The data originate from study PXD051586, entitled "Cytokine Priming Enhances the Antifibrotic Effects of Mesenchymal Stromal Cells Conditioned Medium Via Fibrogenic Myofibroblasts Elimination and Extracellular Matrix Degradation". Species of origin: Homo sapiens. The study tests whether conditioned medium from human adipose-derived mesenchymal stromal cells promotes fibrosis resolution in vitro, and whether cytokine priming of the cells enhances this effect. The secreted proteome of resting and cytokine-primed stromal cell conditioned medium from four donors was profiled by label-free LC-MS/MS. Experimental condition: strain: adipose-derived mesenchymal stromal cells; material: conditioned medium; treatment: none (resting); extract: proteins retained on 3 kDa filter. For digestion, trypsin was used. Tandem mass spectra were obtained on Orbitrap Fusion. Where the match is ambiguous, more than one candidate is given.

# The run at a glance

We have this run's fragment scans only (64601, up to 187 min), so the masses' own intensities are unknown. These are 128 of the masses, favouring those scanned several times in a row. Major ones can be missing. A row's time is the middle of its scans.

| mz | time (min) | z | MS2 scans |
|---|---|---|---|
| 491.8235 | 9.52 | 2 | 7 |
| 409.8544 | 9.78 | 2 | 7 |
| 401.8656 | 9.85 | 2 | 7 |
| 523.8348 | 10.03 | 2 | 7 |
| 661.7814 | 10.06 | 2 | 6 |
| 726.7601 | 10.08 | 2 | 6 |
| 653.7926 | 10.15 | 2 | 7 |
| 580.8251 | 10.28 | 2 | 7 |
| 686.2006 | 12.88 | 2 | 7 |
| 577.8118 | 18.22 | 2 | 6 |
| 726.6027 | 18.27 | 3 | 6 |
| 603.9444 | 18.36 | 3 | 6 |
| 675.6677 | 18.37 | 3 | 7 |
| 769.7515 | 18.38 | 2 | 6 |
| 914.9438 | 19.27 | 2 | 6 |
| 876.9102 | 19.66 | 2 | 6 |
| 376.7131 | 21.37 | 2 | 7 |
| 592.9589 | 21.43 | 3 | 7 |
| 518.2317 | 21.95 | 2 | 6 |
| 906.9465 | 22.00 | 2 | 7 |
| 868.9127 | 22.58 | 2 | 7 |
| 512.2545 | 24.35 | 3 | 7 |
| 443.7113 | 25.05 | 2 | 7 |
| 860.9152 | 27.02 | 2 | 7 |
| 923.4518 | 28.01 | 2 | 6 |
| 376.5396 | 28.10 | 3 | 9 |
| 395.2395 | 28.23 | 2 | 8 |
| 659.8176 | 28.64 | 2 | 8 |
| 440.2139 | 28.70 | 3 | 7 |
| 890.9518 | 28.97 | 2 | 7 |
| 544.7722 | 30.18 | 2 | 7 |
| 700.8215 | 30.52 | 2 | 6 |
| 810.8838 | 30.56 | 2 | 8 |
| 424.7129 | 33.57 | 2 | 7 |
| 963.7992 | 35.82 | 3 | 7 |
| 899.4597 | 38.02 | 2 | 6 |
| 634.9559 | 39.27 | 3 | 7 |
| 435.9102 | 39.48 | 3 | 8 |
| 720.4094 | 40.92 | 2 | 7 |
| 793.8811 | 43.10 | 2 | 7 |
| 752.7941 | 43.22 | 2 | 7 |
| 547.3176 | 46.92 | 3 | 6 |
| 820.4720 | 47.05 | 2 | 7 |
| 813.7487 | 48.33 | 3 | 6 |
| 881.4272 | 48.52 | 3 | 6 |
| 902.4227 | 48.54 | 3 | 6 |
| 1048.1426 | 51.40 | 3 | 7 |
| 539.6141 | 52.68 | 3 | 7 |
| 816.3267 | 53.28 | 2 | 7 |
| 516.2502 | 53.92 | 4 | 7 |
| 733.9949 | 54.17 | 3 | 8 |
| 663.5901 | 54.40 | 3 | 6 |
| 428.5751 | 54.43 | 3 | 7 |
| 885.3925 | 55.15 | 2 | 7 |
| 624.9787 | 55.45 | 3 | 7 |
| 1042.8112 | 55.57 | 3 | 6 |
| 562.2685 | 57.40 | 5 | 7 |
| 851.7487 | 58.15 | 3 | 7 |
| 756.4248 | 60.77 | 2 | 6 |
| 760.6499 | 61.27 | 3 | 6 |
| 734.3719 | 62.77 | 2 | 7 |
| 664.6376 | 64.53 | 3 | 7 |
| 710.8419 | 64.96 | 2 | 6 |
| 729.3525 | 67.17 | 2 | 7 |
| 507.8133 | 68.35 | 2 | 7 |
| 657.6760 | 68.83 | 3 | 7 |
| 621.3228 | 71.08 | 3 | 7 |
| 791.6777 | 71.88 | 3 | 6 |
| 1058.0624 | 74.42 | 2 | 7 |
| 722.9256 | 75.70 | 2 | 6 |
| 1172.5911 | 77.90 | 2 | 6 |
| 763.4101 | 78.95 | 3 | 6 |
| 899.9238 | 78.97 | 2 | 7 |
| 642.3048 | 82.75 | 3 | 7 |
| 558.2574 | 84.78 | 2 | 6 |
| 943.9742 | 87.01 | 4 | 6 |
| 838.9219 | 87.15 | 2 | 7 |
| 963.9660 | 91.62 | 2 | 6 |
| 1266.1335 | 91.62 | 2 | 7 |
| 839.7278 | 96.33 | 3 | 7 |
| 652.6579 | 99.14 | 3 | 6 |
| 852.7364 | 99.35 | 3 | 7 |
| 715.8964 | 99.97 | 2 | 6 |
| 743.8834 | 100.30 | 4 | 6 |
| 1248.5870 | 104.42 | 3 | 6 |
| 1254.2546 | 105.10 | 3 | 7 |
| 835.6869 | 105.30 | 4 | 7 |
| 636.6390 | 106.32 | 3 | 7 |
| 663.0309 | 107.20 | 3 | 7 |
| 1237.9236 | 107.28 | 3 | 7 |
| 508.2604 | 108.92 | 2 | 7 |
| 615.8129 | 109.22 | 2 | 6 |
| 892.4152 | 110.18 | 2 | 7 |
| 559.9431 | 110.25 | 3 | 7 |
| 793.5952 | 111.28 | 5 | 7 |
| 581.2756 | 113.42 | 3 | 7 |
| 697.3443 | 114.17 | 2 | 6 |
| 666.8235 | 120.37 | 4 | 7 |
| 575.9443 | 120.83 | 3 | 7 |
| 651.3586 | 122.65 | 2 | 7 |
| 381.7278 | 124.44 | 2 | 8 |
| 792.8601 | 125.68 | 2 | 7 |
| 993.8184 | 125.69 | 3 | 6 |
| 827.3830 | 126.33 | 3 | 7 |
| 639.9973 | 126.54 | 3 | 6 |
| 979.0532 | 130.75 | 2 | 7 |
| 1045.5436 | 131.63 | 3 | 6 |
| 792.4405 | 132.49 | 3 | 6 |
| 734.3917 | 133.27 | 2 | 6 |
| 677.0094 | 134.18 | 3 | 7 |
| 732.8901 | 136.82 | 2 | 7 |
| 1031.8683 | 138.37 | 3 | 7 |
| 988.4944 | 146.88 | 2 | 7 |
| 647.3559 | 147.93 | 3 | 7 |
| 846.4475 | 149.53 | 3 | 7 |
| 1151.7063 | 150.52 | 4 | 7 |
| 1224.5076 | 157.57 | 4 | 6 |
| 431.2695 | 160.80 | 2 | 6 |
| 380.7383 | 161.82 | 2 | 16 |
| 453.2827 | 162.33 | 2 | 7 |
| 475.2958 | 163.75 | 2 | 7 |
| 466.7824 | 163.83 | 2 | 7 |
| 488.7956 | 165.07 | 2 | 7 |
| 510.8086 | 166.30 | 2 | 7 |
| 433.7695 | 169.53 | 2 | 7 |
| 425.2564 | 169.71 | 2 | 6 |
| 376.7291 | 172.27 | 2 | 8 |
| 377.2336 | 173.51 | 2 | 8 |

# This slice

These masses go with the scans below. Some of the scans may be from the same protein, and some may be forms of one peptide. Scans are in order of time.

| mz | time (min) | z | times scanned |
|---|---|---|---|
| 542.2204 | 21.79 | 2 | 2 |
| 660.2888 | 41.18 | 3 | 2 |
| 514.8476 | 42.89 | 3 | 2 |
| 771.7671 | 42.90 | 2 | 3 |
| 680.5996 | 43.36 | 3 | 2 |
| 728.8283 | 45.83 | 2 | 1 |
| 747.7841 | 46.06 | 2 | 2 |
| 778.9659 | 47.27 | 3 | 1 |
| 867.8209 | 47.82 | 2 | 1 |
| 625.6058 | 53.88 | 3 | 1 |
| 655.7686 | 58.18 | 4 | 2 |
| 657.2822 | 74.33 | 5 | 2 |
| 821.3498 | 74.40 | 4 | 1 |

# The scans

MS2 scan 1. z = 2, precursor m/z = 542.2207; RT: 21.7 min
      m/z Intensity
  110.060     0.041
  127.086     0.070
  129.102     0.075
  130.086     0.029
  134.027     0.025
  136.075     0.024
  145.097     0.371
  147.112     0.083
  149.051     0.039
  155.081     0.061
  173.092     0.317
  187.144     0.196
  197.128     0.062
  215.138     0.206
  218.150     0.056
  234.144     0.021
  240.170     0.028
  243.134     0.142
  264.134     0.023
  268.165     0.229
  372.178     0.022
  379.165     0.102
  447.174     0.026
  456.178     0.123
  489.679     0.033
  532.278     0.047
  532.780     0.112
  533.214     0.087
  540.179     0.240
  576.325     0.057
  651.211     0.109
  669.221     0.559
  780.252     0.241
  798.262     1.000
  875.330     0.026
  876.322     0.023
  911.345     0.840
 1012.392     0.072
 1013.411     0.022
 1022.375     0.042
Putative peptide: ATLEEC(cm)C(cm)AK, 99%
From: Albumin (ALB, P02769, Bos taurus), a common contaminant
Fragment assignments:
m/z 798.26: y6
m/z 911.35: y7
m/z 669.22: y5
m/z 145.10: a2
m/z 173.09: b2
m/z 780.25: y6-H2O
m/z 540.18: y4
m/z 268.17: b3-H2O
m/z 215.14: internal TL
m/z 187.14: internal TL-CO
m/z 243.13: internal LE
m/z 456.18: y7++
m/z 651.21: y5-H2O
m/z 379.17: y3
m/z 533.21: parent-H2O++
m/z 147.11: y1
m/z 129.10: y1-H2O
m/z 1012.39: y8
m/z 197.13: internal TL-H2O
m/z 155.08: b2-H2O
m/z 218.15: y2
m/z 130.09: y1-NH3
m/z 447.17: y7-H2O++
m/z 372.18: internal LEE

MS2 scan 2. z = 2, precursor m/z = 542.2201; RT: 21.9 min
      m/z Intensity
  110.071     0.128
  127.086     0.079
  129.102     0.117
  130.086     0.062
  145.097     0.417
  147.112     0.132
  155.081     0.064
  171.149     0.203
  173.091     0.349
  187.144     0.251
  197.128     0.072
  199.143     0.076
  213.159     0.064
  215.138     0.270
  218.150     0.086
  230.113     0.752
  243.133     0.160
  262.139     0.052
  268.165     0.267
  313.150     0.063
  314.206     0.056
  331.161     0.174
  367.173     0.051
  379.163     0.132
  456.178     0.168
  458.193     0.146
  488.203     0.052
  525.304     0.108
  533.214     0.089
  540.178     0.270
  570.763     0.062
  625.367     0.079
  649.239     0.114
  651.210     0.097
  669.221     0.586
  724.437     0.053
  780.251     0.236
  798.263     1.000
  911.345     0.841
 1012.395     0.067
Same precursor as scan 1 and at about the same time. Recurring here: scan 1's y2, y3, y4, y5, y6, y7, y7++ and y8.
Putative peptide: ATLEEC(cm)C(cm)AK, 99%
From: Albumin (ALB, P02769, Bos taurus), a common contaminant
Fragment assignments:
m/z 798.26: y6
m/z 911.35: y7
m/z 669.22: y5
m/z 145.10: a2
m/z 173.09: b2
m/z 540.18: y4
m/z 215.14: internal TL
m/z 268.17: b3-H2O
m/z 187.14: internal TL-CO
m/z 780.25: y6-H2O
m/z 456.18: y7++
m/z 243.13: internal LE
m/z 147.11: y1
m/z 379.16: y3
m/z 129.10: y1-H2O
m/z 651.21: y5-H2O
m/z 533.21: parent-H2O++
m/z 218.15: y2
m/z 197.13: internal TL-H2O
m/z 1012.40: y8
m/z 155.08: b2-H2O
m/z 130.09: y1-NH3

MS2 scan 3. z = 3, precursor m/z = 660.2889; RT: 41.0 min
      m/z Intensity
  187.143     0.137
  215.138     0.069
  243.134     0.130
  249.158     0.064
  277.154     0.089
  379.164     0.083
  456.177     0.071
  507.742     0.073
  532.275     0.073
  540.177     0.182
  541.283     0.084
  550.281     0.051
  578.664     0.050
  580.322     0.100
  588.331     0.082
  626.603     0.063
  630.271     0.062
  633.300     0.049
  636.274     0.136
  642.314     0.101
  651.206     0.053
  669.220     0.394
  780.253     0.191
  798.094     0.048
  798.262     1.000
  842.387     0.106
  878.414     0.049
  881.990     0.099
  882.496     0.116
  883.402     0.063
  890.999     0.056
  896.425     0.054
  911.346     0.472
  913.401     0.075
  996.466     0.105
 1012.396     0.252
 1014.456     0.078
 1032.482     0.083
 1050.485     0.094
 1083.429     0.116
Against scan 1, the neutral mass is about 895.42 Da heavier. Shared peaks include that scan's y3, y4, y5, y6, y7, y7++ and y8.
Putative peptide: LAK(hex)EYEATLEEC(cm)C(cm)AK, 90%
From: Albumin (ALB, P02769, Bos taurus), a common contaminant
Fragment assignments:
m/z 798.26: y6
m/z 911.35: y7
m/z 669.22: y5
m/z 1012.40: y8
m/z 780.25: y6-H2O
m/z 540.18: y4
m/z 187.14: internal TL-CO
m/z 243.13: internal LE
m/z 1083.43: y9
m/z 379.16: y3
m/z 456.18: y7++
m/z 215.14: internal TL
m/z 896.43: b6
m/z 651.21: y5-H2O
m/z 878.41: b6-H2O

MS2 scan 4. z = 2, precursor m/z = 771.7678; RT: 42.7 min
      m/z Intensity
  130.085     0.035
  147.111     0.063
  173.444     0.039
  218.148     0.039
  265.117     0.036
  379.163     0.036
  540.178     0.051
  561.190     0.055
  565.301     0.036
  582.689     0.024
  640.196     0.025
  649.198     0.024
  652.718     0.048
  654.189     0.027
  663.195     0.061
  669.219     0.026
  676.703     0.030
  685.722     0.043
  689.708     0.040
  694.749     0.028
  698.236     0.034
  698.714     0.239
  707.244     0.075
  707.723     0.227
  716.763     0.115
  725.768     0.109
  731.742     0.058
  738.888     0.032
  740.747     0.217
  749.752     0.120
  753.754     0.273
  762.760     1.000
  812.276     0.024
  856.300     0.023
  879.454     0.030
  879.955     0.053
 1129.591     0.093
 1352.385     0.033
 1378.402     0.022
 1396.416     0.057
Relative to scan 1, this peptide measures about 459.09 Da heavier. Shared peaks include that scan's y1, y2, y3, y4 and y5.
Putative peptide: EYEATLEEC(cm)C(cm)AK with a calcium ion in place of two protons (+37.947 Da) (unlocalised), 90%
From: Albumin (ALB, P02769, Bos taurus), a common contaminant
Fragment assignments:
m/z 762.76: parent-H2O++
m/z 707.24: y11++
m/z 147.11: y1
m/z 1396.42: b11
m/z 540.18: y4
m/z 218.15: y2
m/z 265.12: a2
m/z 379.16: y3
m/z 130.09: y1-NH3
m/z 698.24: y11-H2O++
m/z 669.22: y5
m/z 856.30: b7-H2O
m/z 1378.40: b11-H2O

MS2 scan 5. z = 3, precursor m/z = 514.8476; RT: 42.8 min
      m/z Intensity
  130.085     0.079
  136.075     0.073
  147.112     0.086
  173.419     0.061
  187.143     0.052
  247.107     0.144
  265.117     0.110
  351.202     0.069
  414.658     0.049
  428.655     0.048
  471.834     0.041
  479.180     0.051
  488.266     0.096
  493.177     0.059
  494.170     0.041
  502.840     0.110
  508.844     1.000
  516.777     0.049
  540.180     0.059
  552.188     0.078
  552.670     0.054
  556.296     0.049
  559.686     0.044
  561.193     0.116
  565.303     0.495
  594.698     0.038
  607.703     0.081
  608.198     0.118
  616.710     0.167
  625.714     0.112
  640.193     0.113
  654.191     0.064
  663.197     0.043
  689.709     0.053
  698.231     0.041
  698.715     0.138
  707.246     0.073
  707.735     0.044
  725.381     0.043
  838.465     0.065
Putative peptide: EYEATLEEC(cm)C(cm)AK + a calcium ion in place of two protons (+37.947 Da) (site open), 40%
From: Albumin (ALB, P02769, Bos taurus), a common contaminant, if the peptide is right
Fragment assignments:
m/z 508.84: parent-H2O+++
m/z 616.71: y10-H2O++
m/z 561.19: y9++
m/z 625.71: y10++
m/z 265.12: a2
m/z 147.11: y1
m/z 130.09: y1-NH3
m/z 552.19: y9-H2O++
m/z 707.25: y11++
m/z 136.08: immonium Y
m/z 540.18: y4
m/z 471.83: y11+++

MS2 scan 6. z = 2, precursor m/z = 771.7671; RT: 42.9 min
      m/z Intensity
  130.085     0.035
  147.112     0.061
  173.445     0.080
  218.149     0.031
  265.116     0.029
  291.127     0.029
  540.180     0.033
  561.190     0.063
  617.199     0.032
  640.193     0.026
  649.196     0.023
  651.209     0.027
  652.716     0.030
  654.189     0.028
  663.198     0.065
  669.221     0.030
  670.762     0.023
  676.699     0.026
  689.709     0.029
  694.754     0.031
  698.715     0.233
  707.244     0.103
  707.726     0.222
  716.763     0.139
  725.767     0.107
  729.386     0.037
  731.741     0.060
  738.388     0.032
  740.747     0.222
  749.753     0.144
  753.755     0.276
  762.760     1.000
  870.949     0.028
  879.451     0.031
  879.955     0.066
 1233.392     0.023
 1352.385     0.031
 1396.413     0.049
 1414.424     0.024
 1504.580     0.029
Putative peptide: EYEATLEEC(cm)C(cm)AK and a calcium ion in place of two protons (+37.947 Da), position not fixed by the fragments, 40%
From: Albumin (ALB, P02769, Bos taurus), a common contaminant, if the peptide is right
Fragment assignments:
m/z 762.76: parent-H2O++
m/z 707.24: y11++
m/z 147.11: y1
m/z 1396.41: b11
m/z 130.09: y1-NH3
m/z 540.18: y4
m/z 617.20: y10-NH3++
m/z 218.15: y2
m/z 669.22: y5
m/z 265.12: a2
m/z 651.21: y5-H2O
m/z 1233.39: y10-NH3

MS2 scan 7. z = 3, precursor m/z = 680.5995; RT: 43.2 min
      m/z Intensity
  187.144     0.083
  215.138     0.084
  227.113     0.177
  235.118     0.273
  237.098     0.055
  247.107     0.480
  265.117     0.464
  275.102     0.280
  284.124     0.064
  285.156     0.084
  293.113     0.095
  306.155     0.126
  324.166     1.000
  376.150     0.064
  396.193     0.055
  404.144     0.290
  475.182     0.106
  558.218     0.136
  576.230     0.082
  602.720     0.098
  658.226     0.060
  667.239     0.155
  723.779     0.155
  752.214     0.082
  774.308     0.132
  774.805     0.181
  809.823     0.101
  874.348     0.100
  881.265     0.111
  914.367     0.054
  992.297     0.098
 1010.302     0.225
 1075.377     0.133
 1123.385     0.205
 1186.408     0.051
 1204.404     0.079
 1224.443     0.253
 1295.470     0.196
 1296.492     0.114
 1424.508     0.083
Putative peptide: EYEATLEEC(cm)C(cm)AKDDPHA, 99%
From: Albumin (ALB, P02769, Bos taurus), a common contaminant
Fragment assignments:
m/z 324.17: y3
m/z 265.12: a2
m/z 404.14: b3-H2O
m/z 275.10: b2-H2O
m/z 235.12: internal PH
m/z 774.81: y13++ 13C
m/z 227.11: y2
m/z 723.78: y12++
m/z 667.24: y11++
m/z 1075.38: y9
m/z 774.31: y13++
m/z 306.16: y3-H2O
m/z 475.18: b4-H2O
m/z 809.82: y14++
m/z 874.35: y15++
m/z 602.72: y10++
m/z 293.11: b2
m/z 215.14: internal TL
m/z 187.14: internal TL-CO
m/z 576.23: b5-H2O
m/z 658.23: y11-H2O++
m/z 914.37: y8
m/z 1186.41: y10-H2O

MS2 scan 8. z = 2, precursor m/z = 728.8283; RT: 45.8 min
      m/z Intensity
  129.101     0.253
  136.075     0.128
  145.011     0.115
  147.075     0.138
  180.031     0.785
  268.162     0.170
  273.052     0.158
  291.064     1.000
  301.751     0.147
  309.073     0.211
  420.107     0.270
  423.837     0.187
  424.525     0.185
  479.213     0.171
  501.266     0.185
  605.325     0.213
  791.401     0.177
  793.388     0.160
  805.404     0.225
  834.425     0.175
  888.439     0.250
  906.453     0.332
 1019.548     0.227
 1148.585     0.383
Putative peptide: LAKEYEATLEEC(cm), 99%
From: Albumin (ALB, P02769, Bos taurus), a common contaminant
Fragment assignments:
m/z 291.06: y2-H2O
m/z 180.03: y1
m/z 1148.59: b10
m/z 906.45: b8
m/z 420.11: y3-H2O
m/z 888.44: b8-H2O
m/z 805.40: b7
m/z 605.33: b5
m/z 309.07: y2
m/z 501.27: b9-H2O++
m/z 136.08: immonium Y

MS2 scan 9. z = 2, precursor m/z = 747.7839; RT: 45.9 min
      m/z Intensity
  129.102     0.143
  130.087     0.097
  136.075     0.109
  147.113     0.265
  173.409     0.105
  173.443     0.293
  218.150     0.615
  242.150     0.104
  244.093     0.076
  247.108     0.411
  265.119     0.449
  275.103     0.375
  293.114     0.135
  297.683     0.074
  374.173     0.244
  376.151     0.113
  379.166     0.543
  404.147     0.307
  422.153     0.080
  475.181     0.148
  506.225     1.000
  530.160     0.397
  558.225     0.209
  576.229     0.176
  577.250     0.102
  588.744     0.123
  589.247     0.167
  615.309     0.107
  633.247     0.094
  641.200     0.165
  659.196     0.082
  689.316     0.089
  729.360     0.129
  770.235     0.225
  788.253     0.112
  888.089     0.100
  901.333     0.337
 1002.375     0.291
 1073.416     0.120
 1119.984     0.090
Against scan 4, the neutral mass is about 47.97 Da lighter. Recurring here: that scan's y1, y2 and y3.
Putative peptide: EYEATLEEC(triox)C(cm)AK, 90%
From: Albumin (ALB, P02769, Bos taurus), a common contaminant
Fragment assignments:
m/z 218.15: y2
m/z 379.17: y3
m/z 265.12: a2
m/z 530.16: y4
m/z 275.10: b2-H2O
m/z 901.33: y7
m/z 404.15: b3-H2O
m/z 1002.38: y8
m/z 147.11: y1
m/z 770.24: y6-H2O
m/z 576.23: b5-H2O
m/z 641.20: y5-H2O
m/z 475.18: b4-H2O
m/z 129.10: y1-H2O
m/z 293.11: b2
m/z 1073.42: y9
m/z 788.25: y6
m/z 136.08: immonium Y
m/z 130.09: y1-NH3
m/z 689.32: b6-H2O
m/z 659.20: y5
m/z 422.15: b3

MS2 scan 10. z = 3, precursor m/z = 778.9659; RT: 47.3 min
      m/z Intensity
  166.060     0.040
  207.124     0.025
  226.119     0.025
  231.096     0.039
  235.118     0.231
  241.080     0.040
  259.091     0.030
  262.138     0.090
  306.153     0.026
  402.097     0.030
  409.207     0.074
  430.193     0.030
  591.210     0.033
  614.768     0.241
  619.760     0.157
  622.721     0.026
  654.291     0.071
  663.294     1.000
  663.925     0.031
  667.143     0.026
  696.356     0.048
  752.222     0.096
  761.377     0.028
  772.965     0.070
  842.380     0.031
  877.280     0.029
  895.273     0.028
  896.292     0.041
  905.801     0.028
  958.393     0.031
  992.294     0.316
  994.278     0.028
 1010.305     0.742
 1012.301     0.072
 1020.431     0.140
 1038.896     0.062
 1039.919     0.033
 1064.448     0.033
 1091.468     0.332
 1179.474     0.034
Putative peptide: EEC(cm)C(cm)AKDDPHAC(cm)YSTVFDK, 99%
From: Albumin (ALB, P02769, Bos taurus), a common contaminant
Fragment assignments:
m/z 663.29: y11++
m/z 1010.31: b8
m/z 1091.47: y9
m/z 992.29: b8-H2O
m/z 614.77: y10++
m/z 235.12: internal PH
m/z 1020.43: y8
m/z 262.14: y2
m/z 409.21: y3
m/z 654.29: y11-H2O++
m/z 772.97: parent-H2O+++
m/z 1038.90: y17++
m/z 696.36: y6
m/z 241.08: b2-H2O
m/z 231.10: a2
m/z 958.39: y16++
m/z 259.09: b2
m/z 402.10: b3-H2O
m/z 430.19: internal AKDD
m/z 905.80: b15-NH3++
m/z 895.27: b7
m/z 306.15: internal PHA
m/z 207.12: internal PH-CO

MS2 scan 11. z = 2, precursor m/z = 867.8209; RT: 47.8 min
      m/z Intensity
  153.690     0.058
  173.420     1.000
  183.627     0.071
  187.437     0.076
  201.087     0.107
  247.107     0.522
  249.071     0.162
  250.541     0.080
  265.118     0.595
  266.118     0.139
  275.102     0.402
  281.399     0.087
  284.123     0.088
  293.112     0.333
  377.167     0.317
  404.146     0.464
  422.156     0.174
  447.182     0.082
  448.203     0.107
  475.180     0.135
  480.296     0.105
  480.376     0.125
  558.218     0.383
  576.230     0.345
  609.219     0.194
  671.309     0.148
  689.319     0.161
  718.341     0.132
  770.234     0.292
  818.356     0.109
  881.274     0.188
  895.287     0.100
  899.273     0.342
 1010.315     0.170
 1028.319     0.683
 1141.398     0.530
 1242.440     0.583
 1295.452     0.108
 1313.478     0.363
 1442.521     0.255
Against scan 7, the neutral mass is about 305.15 Da lighter. The peaks in common include that scan's b2. Moved by the same mass: that scan's y8 to 609.22 (y5 here), y9 to 770.23 (y6 here).
Putative peptide: EYEATLEEC(cm)C(cm)AKDD, 99%
From: Albumin (ALB, P02769, Bos taurus), a common contaminant
Fragment assignments:
m/z 1028.32: y8
m/z 265.12: a2
m/z 1242.44: y10
m/z 1141.40: y9
m/z 404.15: b3-H2O
m/z 275.10: b2-H2O
m/z 1313.48: y11
m/z 576.23: b5-H2O
m/z 899.27: y7
m/z 293.11: b2
m/z 377.17: y3
m/z 770.23: y6
m/z 1442.52: y12
m/z 609.22: y5
m/z 881.27: y7-H2O
m/z 422.16: b3
m/z 1010.32: y8-H2O
m/z 249.07: y2
m/z 689.32: b6-H2O
m/z 475.18: b4-H2O
m/z 818.36: b7-H2O
m/z 1295.45: y11-H2O
m/z 201.09: internal EA
m/z 448.20: y4

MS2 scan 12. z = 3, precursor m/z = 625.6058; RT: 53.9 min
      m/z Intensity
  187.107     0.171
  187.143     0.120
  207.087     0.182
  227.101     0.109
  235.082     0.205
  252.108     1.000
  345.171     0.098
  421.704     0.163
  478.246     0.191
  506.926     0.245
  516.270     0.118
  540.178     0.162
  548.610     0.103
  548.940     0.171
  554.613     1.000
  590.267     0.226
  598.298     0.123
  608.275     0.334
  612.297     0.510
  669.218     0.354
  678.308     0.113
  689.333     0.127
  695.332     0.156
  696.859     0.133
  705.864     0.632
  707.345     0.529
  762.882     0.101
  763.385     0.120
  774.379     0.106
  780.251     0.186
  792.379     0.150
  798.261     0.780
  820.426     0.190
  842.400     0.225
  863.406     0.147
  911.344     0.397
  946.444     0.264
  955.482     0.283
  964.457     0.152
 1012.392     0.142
Putative peptide: LAK(cm)EYEATLEEC(cm)C(cm)AK, 35%
From: Albumin (ALB, P02769, Bos taurus), a common contaminant, if the peptide is right
Fragment assignments:
m/z 798.26: y6
m/z 911.34: y7
m/z 669.22: y5
m/z 946.44: b8-H2O
m/z 780.25: y6-H2O
m/z 540.18: y4
m/z 964.46: b8
m/z 792.38: b6
m/z 863.41: b7
m/z 1012.39: y8

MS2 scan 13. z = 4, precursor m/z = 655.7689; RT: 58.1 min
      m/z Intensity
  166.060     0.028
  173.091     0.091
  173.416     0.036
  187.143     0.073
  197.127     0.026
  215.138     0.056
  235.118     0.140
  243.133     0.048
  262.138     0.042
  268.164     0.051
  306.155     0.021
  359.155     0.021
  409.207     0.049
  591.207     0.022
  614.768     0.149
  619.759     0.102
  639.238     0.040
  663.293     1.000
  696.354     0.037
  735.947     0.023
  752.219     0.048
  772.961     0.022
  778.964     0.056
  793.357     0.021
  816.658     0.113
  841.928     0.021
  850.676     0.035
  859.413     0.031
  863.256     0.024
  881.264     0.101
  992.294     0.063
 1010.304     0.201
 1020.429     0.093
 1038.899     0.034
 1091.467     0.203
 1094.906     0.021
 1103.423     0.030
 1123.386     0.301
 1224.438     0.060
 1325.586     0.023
Compared with scan 10, this peptide measures about 285.17 Da heavier. The peaks in common include that scan's y2, y3, y6, y8, y9, y10++, y11++ and y17++.
Putative peptide: ATLEEC(cm)C(cm)AKDDPHAC(cm)YSTVFDK, 99%
From: Albumin (ALB, P02769, Bos taurus), a common contaminant
Fragment assignments:
m/z 663.29: y11++
m/z 1091.47: y9
m/z 614.77: y10++
m/z 235.12: internal PH
m/z 816.66: y20+++
m/z 1020.43: y8
m/z 173.09: b2
m/z 187.14: internal TL-CO
m/z 215.14: internal TL
m/z 778.96: y19+++
m/z 268.16: b3-H2O
m/z 409.21: y3
m/z 243.13: internal LE
m/z 262.14: y2
m/z 639.24: b11-H2O++
m/z 696.35: y6
m/z 1038.90: y17++
m/z 859.41: y7
m/z 1103.42: y18++
m/z 197.13: internal TL-H2O
m/z 1325.59: y11
m/z 735.95: y18+++
m/z 1094.91: y18-NH3++
m/z 359.16: internal KDD
m/z 306.16: internal PHA

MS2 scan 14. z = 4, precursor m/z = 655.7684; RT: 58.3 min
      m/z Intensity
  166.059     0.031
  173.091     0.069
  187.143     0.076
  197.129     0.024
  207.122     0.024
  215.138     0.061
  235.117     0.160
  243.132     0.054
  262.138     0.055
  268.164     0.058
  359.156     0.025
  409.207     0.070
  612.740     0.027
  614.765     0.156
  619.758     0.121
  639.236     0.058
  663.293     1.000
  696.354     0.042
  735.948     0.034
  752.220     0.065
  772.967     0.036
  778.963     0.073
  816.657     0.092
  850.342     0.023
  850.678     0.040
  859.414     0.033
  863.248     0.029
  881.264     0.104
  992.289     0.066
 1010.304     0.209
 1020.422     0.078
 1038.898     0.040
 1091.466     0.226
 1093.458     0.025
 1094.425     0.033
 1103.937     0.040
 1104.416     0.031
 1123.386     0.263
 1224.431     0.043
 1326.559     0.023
The same precursor as scan 13 and at about the same time. Recurring here: that scan's y8, y9, y10++, y11++, y17++, y18+++, y19+++ and y20+++.
Putative peptide: ATLEEC(cm)C(cm)AKDDPHAC(cm)YSTVFDK, 99%
From: Albumin (ALB, P02769, Bos taurus), a common contaminant
Fragment assignments:
m/z 663.29: y11++
m/z 1091.47: y9
m/z 235.12: internal PH
m/z 614.77: y10++
m/z 816.66: y20+++
m/z 1020.42: y8
m/z 187.14: internal TL-CO
m/z 778.96: y19+++
m/z 409.21: y3
m/z 173.09: b2
m/z 215.14: internal TL
m/z 268.16: b3-H2O
m/z 639.24: b11-H2O++
m/z 262.14: y2
m/z 243.13: internal LE
m/z 696.35: y6
m/z 850.68: y21+++ 13C
m/z 1038.90: y17++
m/z 735.95: y18+++
m/z 859.41: y7
m/z 612.74: y20++++
m/z 359.16: internal KDD
m/z 197.13: internal TL-H2O
m/z 207.12: internal PH-CO
m/z 850.34: y21+++

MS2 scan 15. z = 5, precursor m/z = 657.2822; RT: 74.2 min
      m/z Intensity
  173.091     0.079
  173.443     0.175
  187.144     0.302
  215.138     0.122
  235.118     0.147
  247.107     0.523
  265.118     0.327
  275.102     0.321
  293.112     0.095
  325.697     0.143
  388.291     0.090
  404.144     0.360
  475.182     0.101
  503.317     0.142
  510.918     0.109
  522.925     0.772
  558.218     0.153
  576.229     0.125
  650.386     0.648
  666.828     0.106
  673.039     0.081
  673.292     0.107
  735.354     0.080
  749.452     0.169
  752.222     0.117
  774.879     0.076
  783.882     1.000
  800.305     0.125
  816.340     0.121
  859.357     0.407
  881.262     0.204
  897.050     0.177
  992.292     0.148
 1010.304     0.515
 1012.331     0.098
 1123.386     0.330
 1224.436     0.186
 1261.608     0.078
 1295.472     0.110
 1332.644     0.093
Putative peptide: EYEATLEEC(cm)C(cm)AKDDPHAC(cm)YSTVFDKLK, 90%
From: Albumin (ALB, P02769, Bos taurus), a common contaminant
Fragment assignments:
m/z 783.88: y13++
m/z 522.93: y13+++
m/z 650.39: y5
m/z 859.36: y21+++
m/z 404.14: b3-H2O
m/z 265.12: a2
m/z 275.10: b2-H2O
m/z 187.14: internal TL-CO
m/z 897.05: y22+++
m/z 749.45: y6
m/z 235.12: internal PH
m/z 325.70: y5++
m/z 503.32: y4
m/z 576.23: b5-H2O
m/z 215.14: internal TL
m/z 816.34: y20+++
m/z 666.83: y11++
m/z 475.18: b4-H2O
m/z 293.11: b2
m/z 1332.64: y11
m/z 388.29: y3
m/z 735.35: y12++
m/z 173.09: internal AT
m/z 1261.61: y10
m/z 774.88: y13-H2O++

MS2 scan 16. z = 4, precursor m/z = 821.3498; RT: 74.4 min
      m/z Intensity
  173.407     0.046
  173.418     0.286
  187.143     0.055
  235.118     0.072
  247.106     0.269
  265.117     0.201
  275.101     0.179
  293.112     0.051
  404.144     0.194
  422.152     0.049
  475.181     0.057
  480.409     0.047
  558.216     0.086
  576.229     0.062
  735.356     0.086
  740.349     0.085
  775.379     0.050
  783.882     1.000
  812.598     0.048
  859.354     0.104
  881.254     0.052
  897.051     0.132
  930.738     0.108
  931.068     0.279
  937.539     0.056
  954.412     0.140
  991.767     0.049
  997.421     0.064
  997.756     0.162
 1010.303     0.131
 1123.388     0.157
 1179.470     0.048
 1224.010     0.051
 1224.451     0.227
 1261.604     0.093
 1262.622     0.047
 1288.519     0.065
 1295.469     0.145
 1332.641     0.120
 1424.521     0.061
Same neutral mass as scan 15, in a different charge state and at about the same time. Shared peaks include that scan's b2, y10, y11, y12++, y13++, y21+++ and y22+++.
Putative peptide: EYEATLEEC(cm)C(cm)AKDDPHAC(cm)YSTVFDKLK, 90%
From: Albumin (ALB, P02769, Bos taurus), a common contaminant
Fragment assignments:
m/z 783.88: y13++
m/z 931.07: y23+++ 13C
m/z 265.12: a2
m/z 404.14: b3-H2O
m/z 275.10: b2-H2O
m/z 997.76: y25+++ 13C
m/z 954.41: y24+++
m/z 897.05: y22+++
m/z 1332.64: y11
m/z 930.74: y23+++
m/z 859.35: y21+++
m/z 1261.60: y10
m/z 735.36: y12++
m/z 235.12: internal PH
m/z 1288.52: y21++
m/z 997.42: y25+++
m/z 576.23: b5-H2O
m/z 475.18: b4-H2O
m/z 937.54: y8
m/z 293.11: b2
m/z 1224.01: y20++
m/z 775.38: y13-NH3++
m/z 422.15: b3

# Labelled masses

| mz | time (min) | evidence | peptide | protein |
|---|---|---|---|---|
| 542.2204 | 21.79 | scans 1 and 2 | ATLEEC(cm)C(cm)AK | ALB of Bos taurus, a contaminant |
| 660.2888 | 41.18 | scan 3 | LAK(hex)EYEATLEEC(cm)C(cm)AK | ALB of Bos taurus, a contaminant |
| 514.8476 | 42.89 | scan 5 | EYEATLEEC(cm)C(cm)AK and a calcium ion in place of two protons (+37.947 Da), position not fixed by the fragments (only a guess) | ALB of Bos taurus, a contaminant, if the peptide is right |
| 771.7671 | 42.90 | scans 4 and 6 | EYEATLEEC(cm)C(cm)AK, carrying a calcium ion in place of two protons (+37.947 Da) at an undetermined site | ALB of Bos taurus, a contaminant |
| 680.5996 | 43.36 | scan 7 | EYEATLEEC(cm)C(cm)AKDDPHA | ALB of Bos taurus, a contaminant |
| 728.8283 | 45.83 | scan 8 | LAKEYEATLEEC(cm) | ALB of Bos taurus, a contaminant |
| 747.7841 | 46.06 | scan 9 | EYEATLEEC(triox)C(cm)AK | ALB of Bos taurus, a contaminant |
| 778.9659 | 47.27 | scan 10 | EEC(cm)C(cm)AKDDPHAC(cm)YSTVFDK | ALB of Bos taurus, a contaminant |
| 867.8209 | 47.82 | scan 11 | EYEATLEEC(cm)C(cm)AKDD | ALB of Bos taurus, a contaminant |
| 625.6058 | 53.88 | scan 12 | LAK(cm)EYEATLEEC(cm)C(cm)AK (only a guess) | ALB of Bos taurus, a contaminant, if the peptide is right |
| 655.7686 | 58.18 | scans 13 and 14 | ATLEEC(cm)C(cm)AKDDPHAC(cm)YSTVFDK | ALB of Bos taurus, a contaminant |
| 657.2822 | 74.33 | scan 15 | EYEATLEEC(cm)C(cm)AKDDPHAC(cm)YSTVFDKLK | ALB of Bos taurus, a contaminant |
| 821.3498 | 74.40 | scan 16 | EYEATLEEC(cm)C(cm)AKDDPHAC(cm)YSTVFDKLK | ALB of Bos taurus, a contaminant |

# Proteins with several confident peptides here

- Scans 1, 2, 3, 4, 7, 8, 9, 10, 11, 13, 14, 15 and 16: 9 peptides of Albumin (ALB, P02769, Bos taurus), a common contaminant. These scans cover residues 372-401 of its 607 residues. Scans 5, 6 and 12 may belong here too.